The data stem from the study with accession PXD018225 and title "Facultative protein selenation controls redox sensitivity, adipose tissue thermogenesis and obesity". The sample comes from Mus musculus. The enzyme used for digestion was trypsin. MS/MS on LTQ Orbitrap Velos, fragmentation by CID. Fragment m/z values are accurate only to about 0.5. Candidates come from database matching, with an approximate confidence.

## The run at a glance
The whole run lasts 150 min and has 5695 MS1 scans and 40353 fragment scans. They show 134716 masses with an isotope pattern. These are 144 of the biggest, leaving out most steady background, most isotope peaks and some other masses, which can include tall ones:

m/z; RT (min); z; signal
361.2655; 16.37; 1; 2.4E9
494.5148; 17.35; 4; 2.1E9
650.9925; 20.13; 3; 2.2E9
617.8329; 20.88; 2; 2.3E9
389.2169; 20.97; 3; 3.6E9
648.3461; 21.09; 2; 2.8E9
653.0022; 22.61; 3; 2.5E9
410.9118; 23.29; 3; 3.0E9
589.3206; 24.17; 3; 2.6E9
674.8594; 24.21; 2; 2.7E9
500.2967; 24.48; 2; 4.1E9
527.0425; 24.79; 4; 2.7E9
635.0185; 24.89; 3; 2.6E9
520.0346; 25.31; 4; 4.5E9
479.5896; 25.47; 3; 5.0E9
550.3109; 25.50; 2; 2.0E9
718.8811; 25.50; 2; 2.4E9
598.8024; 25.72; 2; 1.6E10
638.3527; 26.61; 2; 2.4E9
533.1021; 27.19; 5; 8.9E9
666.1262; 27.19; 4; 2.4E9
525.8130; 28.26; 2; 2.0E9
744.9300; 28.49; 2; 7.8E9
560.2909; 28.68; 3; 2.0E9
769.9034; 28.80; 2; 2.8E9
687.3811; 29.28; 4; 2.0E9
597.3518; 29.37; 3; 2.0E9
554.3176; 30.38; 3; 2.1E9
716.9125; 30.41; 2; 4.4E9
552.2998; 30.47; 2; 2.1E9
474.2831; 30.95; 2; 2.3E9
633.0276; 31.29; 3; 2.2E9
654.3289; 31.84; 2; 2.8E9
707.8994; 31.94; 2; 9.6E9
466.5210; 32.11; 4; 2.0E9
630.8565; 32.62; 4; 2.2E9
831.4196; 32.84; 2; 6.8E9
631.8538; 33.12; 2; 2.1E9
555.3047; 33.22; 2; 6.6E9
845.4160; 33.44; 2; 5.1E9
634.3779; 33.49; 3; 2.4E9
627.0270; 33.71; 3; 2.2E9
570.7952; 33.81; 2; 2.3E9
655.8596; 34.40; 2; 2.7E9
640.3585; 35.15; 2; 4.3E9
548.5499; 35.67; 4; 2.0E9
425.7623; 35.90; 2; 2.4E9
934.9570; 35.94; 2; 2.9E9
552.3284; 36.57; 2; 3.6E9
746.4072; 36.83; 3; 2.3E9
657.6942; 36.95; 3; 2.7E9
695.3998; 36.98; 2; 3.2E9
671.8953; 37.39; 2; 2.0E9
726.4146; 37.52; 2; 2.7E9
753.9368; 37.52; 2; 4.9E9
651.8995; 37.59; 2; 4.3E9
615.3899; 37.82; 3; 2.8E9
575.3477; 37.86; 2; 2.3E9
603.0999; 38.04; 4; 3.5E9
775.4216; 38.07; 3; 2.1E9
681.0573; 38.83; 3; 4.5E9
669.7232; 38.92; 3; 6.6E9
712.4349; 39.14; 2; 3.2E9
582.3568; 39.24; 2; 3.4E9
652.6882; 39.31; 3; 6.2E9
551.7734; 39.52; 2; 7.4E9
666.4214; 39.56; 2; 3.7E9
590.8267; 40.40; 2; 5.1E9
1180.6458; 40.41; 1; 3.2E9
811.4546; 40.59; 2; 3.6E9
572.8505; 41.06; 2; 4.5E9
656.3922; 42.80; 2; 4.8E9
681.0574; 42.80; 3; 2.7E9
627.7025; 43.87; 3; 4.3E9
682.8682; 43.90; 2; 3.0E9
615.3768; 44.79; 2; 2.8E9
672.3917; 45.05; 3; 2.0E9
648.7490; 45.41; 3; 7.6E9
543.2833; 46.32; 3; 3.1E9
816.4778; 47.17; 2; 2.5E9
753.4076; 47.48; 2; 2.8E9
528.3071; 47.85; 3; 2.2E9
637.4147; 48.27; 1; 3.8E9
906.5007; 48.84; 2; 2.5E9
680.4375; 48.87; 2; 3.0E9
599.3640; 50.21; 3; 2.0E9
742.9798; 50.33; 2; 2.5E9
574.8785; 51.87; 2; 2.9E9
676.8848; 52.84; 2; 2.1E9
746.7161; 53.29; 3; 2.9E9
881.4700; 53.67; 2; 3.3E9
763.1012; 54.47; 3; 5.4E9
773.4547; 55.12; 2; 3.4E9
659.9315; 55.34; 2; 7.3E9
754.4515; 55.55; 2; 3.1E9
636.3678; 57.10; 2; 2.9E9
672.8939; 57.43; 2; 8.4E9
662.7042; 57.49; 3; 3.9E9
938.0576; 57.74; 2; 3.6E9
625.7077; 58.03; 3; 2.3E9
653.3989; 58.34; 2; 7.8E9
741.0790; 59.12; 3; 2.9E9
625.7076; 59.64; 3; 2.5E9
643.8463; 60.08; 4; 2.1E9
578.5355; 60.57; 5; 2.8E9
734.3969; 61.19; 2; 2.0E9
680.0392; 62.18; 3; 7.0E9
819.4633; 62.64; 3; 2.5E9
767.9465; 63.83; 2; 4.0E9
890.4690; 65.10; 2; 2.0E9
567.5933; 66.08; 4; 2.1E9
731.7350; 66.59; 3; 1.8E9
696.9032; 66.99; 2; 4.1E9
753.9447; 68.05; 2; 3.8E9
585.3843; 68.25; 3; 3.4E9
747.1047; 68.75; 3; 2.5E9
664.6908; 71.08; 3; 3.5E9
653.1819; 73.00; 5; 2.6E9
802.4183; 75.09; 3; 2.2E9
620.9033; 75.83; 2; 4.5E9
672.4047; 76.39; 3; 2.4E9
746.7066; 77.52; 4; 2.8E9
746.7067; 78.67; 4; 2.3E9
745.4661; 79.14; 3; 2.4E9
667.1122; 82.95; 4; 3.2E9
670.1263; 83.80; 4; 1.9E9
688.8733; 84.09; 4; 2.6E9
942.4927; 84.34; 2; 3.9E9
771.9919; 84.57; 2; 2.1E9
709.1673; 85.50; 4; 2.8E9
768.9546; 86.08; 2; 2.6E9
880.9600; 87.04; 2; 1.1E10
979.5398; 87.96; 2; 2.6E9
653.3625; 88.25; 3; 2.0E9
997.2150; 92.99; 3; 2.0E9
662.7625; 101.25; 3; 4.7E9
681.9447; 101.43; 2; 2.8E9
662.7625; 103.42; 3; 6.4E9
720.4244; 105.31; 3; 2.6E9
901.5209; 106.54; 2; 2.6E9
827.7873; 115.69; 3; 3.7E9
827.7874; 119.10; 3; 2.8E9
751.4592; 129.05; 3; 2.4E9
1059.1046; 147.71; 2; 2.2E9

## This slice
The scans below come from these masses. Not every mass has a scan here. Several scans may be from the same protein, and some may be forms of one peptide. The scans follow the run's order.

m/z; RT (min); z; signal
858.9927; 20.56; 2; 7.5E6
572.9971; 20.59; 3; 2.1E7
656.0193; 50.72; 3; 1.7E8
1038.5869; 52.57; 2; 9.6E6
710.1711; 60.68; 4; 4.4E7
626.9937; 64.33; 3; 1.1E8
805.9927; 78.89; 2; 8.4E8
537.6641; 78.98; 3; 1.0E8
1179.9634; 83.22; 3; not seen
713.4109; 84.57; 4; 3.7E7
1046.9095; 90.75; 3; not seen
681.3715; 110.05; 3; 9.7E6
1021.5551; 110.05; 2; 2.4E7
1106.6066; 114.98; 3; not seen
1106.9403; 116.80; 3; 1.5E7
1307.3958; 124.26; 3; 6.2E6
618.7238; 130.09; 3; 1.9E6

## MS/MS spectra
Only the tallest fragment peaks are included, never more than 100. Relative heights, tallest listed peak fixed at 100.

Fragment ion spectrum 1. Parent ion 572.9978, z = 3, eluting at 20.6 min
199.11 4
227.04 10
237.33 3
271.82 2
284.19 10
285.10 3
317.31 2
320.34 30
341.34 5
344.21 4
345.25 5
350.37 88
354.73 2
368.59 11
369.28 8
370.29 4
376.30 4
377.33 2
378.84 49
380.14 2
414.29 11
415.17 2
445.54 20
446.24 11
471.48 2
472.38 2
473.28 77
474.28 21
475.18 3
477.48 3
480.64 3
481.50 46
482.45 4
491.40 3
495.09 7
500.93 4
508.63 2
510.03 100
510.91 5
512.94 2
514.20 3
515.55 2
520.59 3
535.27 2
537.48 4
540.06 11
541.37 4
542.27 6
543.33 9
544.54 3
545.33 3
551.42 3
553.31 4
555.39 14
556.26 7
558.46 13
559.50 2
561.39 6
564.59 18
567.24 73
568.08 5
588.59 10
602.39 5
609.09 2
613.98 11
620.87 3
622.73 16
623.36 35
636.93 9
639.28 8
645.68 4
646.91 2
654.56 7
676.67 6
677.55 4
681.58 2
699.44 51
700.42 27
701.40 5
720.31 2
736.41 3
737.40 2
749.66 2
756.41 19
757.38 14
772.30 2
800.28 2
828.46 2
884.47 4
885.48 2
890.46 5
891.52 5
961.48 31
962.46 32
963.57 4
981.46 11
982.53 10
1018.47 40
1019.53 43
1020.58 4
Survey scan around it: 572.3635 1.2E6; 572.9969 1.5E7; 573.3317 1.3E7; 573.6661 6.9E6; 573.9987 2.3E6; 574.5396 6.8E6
Fragment annotation: 376.30 y1 +K(tmt), 473.28 y2 +P, 602.39 y3 +E, 699.44 y4 +P, 350.37 y4 2+, 756.41 y5 +G, 378.84 y5 2+, 414.29 y6 2+ +A, 884.47 y7 +G, 981.46 y8 +P, 540.06 y9 2+ +P, 588.59 y10 2+ +P, 636.93 y11 2+ +P, 542.27 b4, 639.28 b5 +P, 320.34 b5 2+, 736.41 b6 +P, 890.46 b8 +PG, 445.54 b8 2+, 961.48 b9 +A, 481.50 b9 2+, 1018.47 b10 +G, 510.03 b10 2+, 558.46 b11 2+ +P, 622.73 b12 2+ +E, 613.98 b12-H2O 2+, 567.24 precursor-H2O 3+, 474.28 y2 13C, 700.42 y4 13C, 885.48 y7 13C
Putative IDs:
#1 (tmt)-SAGPPPPGAGPEPK(tmt) (0.99)
Source protein: Protein SCO1 homolog, mitochondrial (Sco1, Q5SUC9)

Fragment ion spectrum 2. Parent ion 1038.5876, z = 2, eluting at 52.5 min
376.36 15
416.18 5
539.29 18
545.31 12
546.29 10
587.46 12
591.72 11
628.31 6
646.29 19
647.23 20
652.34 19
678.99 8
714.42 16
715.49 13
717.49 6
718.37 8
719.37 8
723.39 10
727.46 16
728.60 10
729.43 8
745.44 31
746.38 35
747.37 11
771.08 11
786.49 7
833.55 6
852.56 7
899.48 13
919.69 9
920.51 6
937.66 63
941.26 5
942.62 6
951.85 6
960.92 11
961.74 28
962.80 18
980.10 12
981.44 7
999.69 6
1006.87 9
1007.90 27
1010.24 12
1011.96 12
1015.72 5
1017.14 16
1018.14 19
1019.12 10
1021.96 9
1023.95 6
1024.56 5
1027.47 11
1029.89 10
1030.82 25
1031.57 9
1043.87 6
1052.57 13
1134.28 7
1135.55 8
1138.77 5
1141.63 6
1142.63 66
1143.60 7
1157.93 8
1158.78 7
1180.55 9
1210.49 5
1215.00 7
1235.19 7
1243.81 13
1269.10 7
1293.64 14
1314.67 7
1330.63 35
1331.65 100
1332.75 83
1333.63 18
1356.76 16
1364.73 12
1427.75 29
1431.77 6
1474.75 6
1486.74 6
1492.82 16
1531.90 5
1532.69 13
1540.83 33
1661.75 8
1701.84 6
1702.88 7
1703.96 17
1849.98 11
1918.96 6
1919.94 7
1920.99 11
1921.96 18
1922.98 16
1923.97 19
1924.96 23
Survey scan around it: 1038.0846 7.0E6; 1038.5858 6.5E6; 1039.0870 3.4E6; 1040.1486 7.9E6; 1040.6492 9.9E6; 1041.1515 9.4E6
Fragment annotation: 376.36 y1 +K(tmt), 719.37 y4 +QTN, 919.69 y6 +SL, 1330.63 y10, 416.18 b1 +(tmt)-W, 545.31 b2 +E, 646.29 b3 +T, 745.44 b4 +V, 1243.81 b9, 1356.76 b10 +L, 628.31 b3-H2O, 727.46 b4-H2O, 1138.77 b8-H2O, 717.49 a4, 920.51 y6 13C
Putative IDs:
#1 (tmt)-WETVPVSQSLQTNK(tmt) selected as M+1 (0.80)
Source protein: Vacuolar protein-sorting-associated protein 36 (Vps36, Q91XD6), if the peptide is right

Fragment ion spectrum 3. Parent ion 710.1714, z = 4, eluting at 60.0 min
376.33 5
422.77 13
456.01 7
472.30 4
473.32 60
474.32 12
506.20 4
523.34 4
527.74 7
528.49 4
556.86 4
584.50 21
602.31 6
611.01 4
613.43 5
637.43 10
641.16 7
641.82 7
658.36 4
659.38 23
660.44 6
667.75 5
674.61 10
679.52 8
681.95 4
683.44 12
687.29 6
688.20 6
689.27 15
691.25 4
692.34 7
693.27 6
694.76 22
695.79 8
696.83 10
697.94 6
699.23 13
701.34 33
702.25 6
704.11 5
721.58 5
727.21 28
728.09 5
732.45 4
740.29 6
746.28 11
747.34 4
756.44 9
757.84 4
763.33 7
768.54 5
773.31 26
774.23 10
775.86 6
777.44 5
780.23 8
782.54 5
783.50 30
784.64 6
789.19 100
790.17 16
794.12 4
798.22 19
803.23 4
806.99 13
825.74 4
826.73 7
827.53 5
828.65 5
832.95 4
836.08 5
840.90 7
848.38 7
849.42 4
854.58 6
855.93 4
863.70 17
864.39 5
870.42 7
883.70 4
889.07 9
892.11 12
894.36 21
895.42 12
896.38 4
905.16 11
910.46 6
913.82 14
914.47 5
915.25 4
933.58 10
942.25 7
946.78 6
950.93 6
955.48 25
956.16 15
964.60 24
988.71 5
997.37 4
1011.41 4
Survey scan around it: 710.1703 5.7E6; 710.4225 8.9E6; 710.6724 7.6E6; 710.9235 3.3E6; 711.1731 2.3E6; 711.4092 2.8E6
Fragment annotation: 376.33 y1 +K(tmt), 473.32 y2 +P, 602.31 y3 +E, 659.38 y4 +G, 773.31 y5 +N, 910.46 y6 +H, 422.77 b4 2+, 806.99 b12 2+, 863.70 b13 2+ +L, 964.60 b15 2+ +TT, 746.28 b18 3+ +HNG, 789.19 b19 3+ +E, 756.44 y5-NH3, 905.16 b14-H2O 2+, 474.32 y2 13C, 660.44 y4 13C, 774.23 y5 13C
Putative IDs:
#1 (tmt)-SIGK(tmt)PLLGGPFSLTTHNGEPK(tmt) (0.99)
Source protein: Protein SCO1 homolog, mitochondrial (Sco1, Q5SUC9)

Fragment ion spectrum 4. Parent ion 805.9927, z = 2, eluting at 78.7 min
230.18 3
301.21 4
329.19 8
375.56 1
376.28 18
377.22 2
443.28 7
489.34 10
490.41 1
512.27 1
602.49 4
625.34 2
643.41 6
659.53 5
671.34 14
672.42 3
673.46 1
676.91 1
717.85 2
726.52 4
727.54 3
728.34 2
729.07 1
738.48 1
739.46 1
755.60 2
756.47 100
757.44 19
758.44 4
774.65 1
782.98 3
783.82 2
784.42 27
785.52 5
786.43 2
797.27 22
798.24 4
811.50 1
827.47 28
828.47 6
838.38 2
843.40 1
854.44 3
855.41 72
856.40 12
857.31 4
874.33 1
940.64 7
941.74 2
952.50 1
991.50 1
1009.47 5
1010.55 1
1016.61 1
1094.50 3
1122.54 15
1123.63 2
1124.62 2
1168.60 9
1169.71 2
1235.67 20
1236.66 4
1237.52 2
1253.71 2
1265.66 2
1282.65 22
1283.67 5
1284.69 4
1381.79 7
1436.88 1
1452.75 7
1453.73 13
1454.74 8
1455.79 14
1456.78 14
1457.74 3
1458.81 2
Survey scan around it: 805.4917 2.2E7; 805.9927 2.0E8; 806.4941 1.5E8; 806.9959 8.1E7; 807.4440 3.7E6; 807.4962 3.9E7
Fragment annotation: 376.28 y1 +K(tmt), 489.34 y2 +I, 602.49 y3 +L, 659.53 y4 +G, 756.47 y5 +P, 827.47 y6 +A, 940.64 y7 +L, 1168.60 y8 +C(nem), 1282.65 y9 +N, 329.19 b1 +(tmt)-V, 443.28 b2 +N, 671.34 b3 +C(nem), 784.42 b4 +L, 855.41 b5 +A, 952.50 b6 +P, 1009.47 b7 +G, 1122.54 b8 +L, 1235.67 b9 +I, 838.38 b5-NH3, 991.50 b7-H2O, 301.21 a1, 643.41 a3, 1094.50 a8, 797.27 precursor-H2O 2+, 377.22 y1 13C, 490.41 y2 13C, 672.42 b3 13C, 757.44 y5 13C, 785.52 b4 13C, 828.47 y6 13C, 856.40 b5 13C, 941.74 y7 13C, 1010.55 b7 13C, 1123.63 b8 13C, 1169.71 y8 13C, 1236.66 b9 13C, 1283.67 y9 13C
Putative IDs:
#1 (tmt)-VNC(nem)LAPGLIK(tmt) (0.99)
Source protein: Dehydrogenase/reductase SDR family member 4 (Dhrs4, Q99LB2)

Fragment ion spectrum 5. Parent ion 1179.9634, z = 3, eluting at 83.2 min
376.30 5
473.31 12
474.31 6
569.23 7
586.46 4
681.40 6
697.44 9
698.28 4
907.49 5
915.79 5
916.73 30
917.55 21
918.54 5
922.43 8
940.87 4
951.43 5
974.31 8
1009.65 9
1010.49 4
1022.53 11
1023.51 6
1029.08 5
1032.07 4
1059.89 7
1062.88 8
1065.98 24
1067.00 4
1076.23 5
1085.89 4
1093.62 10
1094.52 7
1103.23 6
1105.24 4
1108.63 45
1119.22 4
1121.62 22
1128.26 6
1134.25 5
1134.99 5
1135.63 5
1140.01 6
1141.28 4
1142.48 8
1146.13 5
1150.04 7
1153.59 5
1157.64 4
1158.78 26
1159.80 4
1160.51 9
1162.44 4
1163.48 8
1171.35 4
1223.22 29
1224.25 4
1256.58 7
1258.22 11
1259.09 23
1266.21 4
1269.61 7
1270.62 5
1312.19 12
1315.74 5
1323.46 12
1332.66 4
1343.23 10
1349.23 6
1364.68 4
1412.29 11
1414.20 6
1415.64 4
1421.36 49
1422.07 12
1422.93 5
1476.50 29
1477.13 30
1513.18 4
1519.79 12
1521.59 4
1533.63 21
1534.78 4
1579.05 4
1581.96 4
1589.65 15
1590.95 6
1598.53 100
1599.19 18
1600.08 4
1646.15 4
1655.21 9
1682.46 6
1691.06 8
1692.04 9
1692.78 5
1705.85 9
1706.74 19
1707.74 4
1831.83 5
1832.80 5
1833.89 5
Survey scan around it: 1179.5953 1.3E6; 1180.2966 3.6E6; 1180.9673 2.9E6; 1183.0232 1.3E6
Fragment annotation: 376.30 y1 +K(tmt), 473.31 y2 +P, 586.46 y3 +L, 916.73 y14 2+, 974.31 y15 2+ +D, 1223.22 y20 2+, 1259.09 y21 2+ +A, 1323.46 y22 2+ +E, 1421.36 y24 2+ +PV, 1598.53 y27 2+ +PEQ, 1065.98 y27 3+, 569.23 b3 +(tmt)-LPE, 1022.53 b7, 1093.62 b8 +A, 1519.79 b12, 1590.95 b13 +A, 1705.85 b14 +D, 1312.19 b22 2+, 1477.13 b25 2+ +SLE, 1533.63 b26 2+ +L, 1581.96 b27 2+ +P, 697.44 b4 or y4-H2O, 1412.29 b24 2+ or y24-H2O 2+, 1023.51 b7 13C, 1094.52 b8 13C
Putative IDs:
#1 (tmt)-LPEQPVEAPSEIADSSMTRPQ(deam)ESLELPK(tmt) (0.55)
#2 (tmt)-LPEQ(deam)PVEAPSEIADSSMTRPQESLELPK(tmt) (0.05)
The fragments leave the site open.
Source protein: Protein SON (Son, Q9QX47), if the peptide is right

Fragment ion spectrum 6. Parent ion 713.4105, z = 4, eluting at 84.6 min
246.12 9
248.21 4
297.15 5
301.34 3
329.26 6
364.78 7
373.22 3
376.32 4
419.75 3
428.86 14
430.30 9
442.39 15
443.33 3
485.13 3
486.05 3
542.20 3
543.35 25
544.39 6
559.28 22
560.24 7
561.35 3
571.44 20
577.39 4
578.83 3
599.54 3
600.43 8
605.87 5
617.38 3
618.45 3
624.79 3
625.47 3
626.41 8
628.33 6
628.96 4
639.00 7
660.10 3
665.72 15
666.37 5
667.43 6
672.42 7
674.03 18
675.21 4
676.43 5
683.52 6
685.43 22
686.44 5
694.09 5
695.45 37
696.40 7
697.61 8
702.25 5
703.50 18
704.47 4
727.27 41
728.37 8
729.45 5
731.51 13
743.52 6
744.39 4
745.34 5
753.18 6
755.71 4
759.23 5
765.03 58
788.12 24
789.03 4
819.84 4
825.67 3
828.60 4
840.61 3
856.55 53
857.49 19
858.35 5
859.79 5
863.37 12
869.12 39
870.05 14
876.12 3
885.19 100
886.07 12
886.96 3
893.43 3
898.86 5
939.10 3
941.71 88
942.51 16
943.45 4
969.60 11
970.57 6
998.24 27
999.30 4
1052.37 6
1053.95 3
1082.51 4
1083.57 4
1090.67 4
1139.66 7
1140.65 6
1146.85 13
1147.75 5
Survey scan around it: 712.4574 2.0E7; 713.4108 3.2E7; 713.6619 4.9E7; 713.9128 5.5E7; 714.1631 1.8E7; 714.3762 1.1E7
Fragment annotation: -
Putative IDs: unassigned

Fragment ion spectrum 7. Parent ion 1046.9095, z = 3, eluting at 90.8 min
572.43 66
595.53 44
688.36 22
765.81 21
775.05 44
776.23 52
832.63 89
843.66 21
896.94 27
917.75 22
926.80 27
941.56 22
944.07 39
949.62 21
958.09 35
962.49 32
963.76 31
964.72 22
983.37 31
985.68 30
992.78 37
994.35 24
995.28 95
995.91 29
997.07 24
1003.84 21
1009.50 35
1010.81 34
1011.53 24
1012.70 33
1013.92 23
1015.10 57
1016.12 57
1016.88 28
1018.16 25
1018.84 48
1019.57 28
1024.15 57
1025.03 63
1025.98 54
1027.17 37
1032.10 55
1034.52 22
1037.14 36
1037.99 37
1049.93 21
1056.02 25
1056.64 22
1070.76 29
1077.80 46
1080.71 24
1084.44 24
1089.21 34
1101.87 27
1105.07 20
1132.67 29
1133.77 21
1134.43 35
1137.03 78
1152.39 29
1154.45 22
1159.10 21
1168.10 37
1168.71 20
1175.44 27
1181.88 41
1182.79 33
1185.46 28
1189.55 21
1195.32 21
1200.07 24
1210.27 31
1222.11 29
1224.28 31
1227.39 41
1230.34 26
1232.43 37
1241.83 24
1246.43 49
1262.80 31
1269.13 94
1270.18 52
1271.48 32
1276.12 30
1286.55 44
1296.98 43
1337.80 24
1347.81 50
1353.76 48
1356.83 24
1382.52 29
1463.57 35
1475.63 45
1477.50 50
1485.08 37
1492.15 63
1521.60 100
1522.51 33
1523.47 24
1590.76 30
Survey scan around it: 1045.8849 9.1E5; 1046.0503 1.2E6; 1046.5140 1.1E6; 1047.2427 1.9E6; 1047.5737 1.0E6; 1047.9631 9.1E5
Fragment annotation: 776.23 y5, 962.49 y6 +W, 1132.67 y8 +GL, 1475.63 y11 +NQT, 1590.76 y12 +D, 775.05 b9 2+, 832.63 b10 2+ +D, 1089.21 b15 2+, 1353.76 b19 2+, 1382.52 b20 2+ +G, 1133.77 y8 13C
Putative IDs:
#1 (tmt)-YLVIK(tmt)DNEDDNQTGLWTELGK(tmt) (0.98)
Source protein: Glomulin (Glmn, Q8BZM1)

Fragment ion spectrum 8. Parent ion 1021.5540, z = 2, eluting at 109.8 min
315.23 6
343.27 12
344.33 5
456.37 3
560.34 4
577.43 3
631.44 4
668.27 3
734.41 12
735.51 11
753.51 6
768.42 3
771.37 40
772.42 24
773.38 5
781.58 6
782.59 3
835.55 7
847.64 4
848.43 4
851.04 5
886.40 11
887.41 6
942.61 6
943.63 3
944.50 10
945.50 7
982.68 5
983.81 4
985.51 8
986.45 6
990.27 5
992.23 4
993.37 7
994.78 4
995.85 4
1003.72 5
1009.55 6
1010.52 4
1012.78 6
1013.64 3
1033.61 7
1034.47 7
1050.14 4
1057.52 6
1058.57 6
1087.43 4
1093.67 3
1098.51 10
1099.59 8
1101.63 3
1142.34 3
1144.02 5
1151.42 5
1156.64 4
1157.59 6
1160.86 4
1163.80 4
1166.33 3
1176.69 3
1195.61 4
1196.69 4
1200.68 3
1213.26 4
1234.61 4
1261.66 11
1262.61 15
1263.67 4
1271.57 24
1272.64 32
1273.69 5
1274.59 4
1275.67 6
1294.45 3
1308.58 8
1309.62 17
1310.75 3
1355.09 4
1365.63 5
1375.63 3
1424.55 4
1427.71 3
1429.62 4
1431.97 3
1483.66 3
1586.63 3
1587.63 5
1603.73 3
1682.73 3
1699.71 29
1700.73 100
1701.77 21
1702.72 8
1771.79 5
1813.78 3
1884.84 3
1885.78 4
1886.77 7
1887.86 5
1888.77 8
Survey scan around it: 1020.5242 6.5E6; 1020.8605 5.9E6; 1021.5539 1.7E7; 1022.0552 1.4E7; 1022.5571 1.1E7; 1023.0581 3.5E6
Fragment annotation: 771.37 y8, 886.40 y9 +D, 985.51 y10 +V, 1098.51 y11 +L, 1261.66 y12 +Y, 631.44 y12 2+, 1699.71 y15 +PC(nem)I, 343.27 b1 +(tmt)-L, 668.27 b3 +PC(nem), 944.50 b5 +IY, 1057.52 b6 +L, 1156.64 b7 +V, 1271.57 b8 +D, 1682.73 y15-NH3, 315.23 a1, 772.42 y8 13C, 887.41 y9 13C, 945.50 b5 13C, 986.45 y10 13C, 1099.59 y11 13C
Putative IDs:
#1 (tmt)-LPC(nem)IYLVDSGGANLPR (0.90)
Source protein: Methylcrotonoyl-CoA carboxylase beta chain, mitochondrial (Mccc2, Q3ULD5)

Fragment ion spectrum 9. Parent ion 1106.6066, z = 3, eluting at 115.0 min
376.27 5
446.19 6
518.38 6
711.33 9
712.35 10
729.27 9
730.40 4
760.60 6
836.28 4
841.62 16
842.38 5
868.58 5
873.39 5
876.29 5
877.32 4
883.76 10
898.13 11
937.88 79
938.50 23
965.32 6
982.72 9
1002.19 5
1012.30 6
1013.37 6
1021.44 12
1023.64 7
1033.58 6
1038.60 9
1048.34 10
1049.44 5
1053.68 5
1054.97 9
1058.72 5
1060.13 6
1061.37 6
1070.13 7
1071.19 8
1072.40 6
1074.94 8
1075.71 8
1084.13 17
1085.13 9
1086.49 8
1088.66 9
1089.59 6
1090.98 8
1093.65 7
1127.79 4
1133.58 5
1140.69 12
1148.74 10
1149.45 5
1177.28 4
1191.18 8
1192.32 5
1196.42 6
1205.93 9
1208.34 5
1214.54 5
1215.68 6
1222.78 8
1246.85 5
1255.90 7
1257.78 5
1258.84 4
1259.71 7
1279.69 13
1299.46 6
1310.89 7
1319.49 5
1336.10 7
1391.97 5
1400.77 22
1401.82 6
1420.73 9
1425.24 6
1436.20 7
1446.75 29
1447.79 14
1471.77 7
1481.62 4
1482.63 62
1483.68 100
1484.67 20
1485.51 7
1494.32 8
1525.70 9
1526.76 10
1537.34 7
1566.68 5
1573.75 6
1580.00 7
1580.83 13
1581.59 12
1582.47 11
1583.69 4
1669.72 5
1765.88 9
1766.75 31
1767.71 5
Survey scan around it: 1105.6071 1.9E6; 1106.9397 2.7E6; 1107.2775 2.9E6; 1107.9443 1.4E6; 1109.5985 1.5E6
Fragment annotation: 376.27 y1 +K(tmt), 518.38 y3 +AA, 760.60 y5 +LE, 1093.65 y7 +WF, 1222.78 y8 +E, 1580.00 y9 +K(tmt), 1033.58 y14 2+, 1084.13 y15 2+ +T, 1140.69 y16 2+ +I, 1191.18 y17 2+ +T, 1255.90 y18 2+ +E, 1420.73 y21 2+ +TTQ, 1494.32 y22 2+ +F, 1038.60 b7, 1566.68 b12, 1048.34 b15 2+ +TAK(tmt), 1205.93 b17 2+ +EW, 1279.69 b18 2+ +F, 1400.77 b20 2+ +LE, 1436.20 b21 2+ +A, 1471.77 b22 2+ +A, 1021.44 b7-NH3, 1133.58 b8-H2O
Putative IDs:
#1 (tmt)-TFTTQETITNAETAK(tmt)EWFLEAAK(tmt) (0.99)
Source protein: Glucose-6-phosphate isomerase (Gpi, P06745)

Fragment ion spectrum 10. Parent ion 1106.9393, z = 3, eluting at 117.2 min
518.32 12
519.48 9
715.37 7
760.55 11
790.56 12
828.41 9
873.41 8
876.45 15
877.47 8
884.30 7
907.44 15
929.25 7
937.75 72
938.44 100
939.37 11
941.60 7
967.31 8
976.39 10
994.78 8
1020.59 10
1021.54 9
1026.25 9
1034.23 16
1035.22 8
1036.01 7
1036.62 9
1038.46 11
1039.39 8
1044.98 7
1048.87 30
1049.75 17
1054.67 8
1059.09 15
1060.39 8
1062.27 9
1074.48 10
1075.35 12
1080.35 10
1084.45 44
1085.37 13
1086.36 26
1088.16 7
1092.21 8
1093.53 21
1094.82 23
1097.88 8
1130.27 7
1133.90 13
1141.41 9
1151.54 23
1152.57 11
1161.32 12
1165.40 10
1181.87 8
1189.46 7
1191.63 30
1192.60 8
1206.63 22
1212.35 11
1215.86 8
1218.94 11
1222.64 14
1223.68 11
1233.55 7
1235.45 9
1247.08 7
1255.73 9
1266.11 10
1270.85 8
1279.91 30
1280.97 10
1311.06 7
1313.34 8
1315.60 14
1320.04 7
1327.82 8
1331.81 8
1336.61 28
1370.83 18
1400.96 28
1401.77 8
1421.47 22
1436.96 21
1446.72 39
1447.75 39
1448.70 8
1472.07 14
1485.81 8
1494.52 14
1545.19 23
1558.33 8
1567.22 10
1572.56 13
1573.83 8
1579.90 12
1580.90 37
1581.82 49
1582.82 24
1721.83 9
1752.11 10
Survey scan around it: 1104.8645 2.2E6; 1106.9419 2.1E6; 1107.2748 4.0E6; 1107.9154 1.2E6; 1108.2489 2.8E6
Against scan 9, the neutral mass is about 1.00 Da heavier. Shared peaks include that scan's b22 2+, y3, y5, y7, y8, y9, y15 2+ and y17 2+.
Fragment annotation: 518.32 y3 +AAK(tmt), 760.55 y5 +LE, 907.44 y6 +F, 1093.53 y7 +W, 1222.64 y8 +E, 1579.90 y9 +K(tmt), 1752.11 y11 +TA, 876.45 y11 2+, 976.39 y13 2+ +AE, 1034.23 y14 2+ +N(deam), 1084.45 y15 2+ +T, 1141.41 y16 2+ +I, 1191.63 y17 2+ +T, 1320.04 y19 2+ +QE, 1370.83 y20 2+ +T, 1421.47 y21 2+ +T, 1038.46 b7, 1151.54 b8 +I, 1048.87 b15 2+, 1206.63 b17 2+ +EW, 1336.61 b19 2+ +FL, 1436.96 b21 2+ +EA, 1472.07 b22 2+ +A, 1247.08 y18-H2O 2+, 1311.06 y19-H2O 2+, 1485.81 y22-H2O 2+, 1721.83 b14-H2O, 1327.82 b19-H2O 2+, 790.56 y9 2+ or b5-H2O, 1039.39 b7 13C, 1152.57 b8 13C, 1223.68 y8 13C
Putative IDs:
#1 (tmt)-TFTTQETITN(deam)AETAK(tmt)EWFLEAAK(tmt) (0.90)
Source protein: Glucose-6-phosphate isomerase (Gpi, P06745)

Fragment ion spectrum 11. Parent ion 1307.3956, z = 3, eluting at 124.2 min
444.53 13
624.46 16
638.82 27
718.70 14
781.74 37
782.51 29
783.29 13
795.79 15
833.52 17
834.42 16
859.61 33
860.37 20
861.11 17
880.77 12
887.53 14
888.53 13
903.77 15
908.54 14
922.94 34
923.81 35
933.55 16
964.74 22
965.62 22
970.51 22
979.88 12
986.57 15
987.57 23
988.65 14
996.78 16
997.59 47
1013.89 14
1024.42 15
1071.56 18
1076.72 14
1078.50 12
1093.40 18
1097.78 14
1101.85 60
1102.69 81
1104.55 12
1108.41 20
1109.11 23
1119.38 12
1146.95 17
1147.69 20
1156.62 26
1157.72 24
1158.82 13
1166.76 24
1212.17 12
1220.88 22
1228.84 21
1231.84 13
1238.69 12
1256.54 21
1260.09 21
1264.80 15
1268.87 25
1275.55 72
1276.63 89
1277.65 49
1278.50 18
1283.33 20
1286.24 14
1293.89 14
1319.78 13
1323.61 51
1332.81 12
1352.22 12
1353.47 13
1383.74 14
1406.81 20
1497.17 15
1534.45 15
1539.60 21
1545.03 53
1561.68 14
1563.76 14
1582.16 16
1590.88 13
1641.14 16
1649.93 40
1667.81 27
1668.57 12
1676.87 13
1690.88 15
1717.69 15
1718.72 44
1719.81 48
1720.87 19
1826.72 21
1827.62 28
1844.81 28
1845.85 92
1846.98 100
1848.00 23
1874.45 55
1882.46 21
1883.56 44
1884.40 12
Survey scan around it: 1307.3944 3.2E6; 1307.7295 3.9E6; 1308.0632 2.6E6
Fragment annotation: 887.53 y6, 986.57 y7 +V, 1156.62 y9 +GI, 1319.78 y10 +Y, 1561.68 y12 +EL, 1676.87 y13 +D, 1844.81 y15 +PA, 922.94 y15 2+, 1101.85 y18 2+ +PLF, 833.52 b3 +(tmt)-K(tmt)MD, 1275.55 b7, 1717.69 b11, 859.61 b11 2+, 1545.03 b24 2+, 996.78 y16 2+ or y25 3+, 1157.72 y9 13C
Putative IDs:
#1 (tmt)-K(tmt)MDVTIEPSEEPLFPADELYGIVGANLK(tmt)R selected as M+1 (0.95)
Source protein: Methylcrotonoyl-CoA carboxylase beta chain, mitochondrial (Mccc2, Q3ULD5)

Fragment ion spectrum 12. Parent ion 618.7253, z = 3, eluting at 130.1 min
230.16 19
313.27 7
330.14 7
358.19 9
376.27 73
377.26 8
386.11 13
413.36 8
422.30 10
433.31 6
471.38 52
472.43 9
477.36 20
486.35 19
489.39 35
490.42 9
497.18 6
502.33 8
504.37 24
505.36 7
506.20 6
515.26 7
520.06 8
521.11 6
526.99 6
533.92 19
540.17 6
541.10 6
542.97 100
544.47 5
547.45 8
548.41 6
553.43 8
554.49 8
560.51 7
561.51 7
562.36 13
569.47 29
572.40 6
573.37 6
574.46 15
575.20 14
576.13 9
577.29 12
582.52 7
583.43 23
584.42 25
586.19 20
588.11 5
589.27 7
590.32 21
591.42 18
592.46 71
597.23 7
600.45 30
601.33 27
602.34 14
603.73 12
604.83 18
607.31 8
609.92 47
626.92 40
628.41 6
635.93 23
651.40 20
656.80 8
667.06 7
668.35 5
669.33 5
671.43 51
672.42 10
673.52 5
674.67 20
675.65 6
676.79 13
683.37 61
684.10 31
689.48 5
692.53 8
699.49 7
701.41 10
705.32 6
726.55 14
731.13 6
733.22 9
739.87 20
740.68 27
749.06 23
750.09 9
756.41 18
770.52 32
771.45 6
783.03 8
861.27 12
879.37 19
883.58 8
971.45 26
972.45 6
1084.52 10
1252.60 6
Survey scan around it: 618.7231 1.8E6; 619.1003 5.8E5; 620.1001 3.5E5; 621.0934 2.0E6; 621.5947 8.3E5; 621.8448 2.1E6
Fragment annotation: -
Putative IDs: no peptide assigned

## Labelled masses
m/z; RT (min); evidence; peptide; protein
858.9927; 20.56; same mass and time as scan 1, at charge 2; (tmt)-SAGPPPPGAGPEPK(tmt); Sco1
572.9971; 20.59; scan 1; (tmt)-SAGPPPPGAGPEPK(tmt); Sco1
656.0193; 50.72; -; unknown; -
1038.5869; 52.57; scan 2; (tmt)-WETVPVSQSLQTNK(tmt) selected as M+1 (uncertain); Vps36, if the peptide is right
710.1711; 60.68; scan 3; (tmt)-SIGK(tmt)PLLGGPFSLTTHNGEPK(tmt); Sco1
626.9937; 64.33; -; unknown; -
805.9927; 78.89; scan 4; (tmt)-VNC(nem)LAPGLIK(tmt); Dhrs4
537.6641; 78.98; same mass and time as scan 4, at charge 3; (tmt)-VNC(nem)LAPGLIK(tmt); Dhrs4
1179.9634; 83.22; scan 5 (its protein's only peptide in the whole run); (tmt)-LPEQPVEAPSEIADSSMTRPQ(deam)ESLELPK(tmt) (uncertain); Son, if the peptide is right (rests on one peptide)
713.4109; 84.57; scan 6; unknown; -
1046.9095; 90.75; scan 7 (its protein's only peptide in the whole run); (tmt)-YLVIK(tmt)DNEDDNQTGLWTELGK(tmt); Glmn (rests on one peptide)
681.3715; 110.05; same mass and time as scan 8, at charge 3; (tmt)-LPC(nem)IYLVDSGGANLPR; Mccc2
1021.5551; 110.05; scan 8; (tmt)-LPC(nem)IYLVDSGGANLPR; Mccc2
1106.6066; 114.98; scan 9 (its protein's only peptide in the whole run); (tmt)-TFTTQETITNAETAK(tmt)EWFLEAAK(tmt); Gpi (rests on one peptide)
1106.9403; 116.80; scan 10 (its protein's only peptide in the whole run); (tmt)-TFTTQETITN(deam)AETAK(tmt)EWFLEAAK(tmt); Gpi (rests on one peptide)
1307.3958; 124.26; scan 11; (tmt)-K(tmt)MDVTIEPSEEPLFPADELYGIVGANLK(tmt)R selected as M+1; Mccc2
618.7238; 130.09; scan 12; unknown; -

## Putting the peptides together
- Scans 1 and 3: 2 peptides of Protein SCO1 homolog, mitochondrial (Sco1, Q5SUC9). These scans cover residues 49-62 and 113-133 of its 284 residues.
- Scans 8 and 11: 2 peptides of Methylcrotonoyl-CoA carboxylase beta chain, mitochondrial (Mccc2, Q3ULD5). These scans cover residues 165-180 and 299-327 of its 563 residues.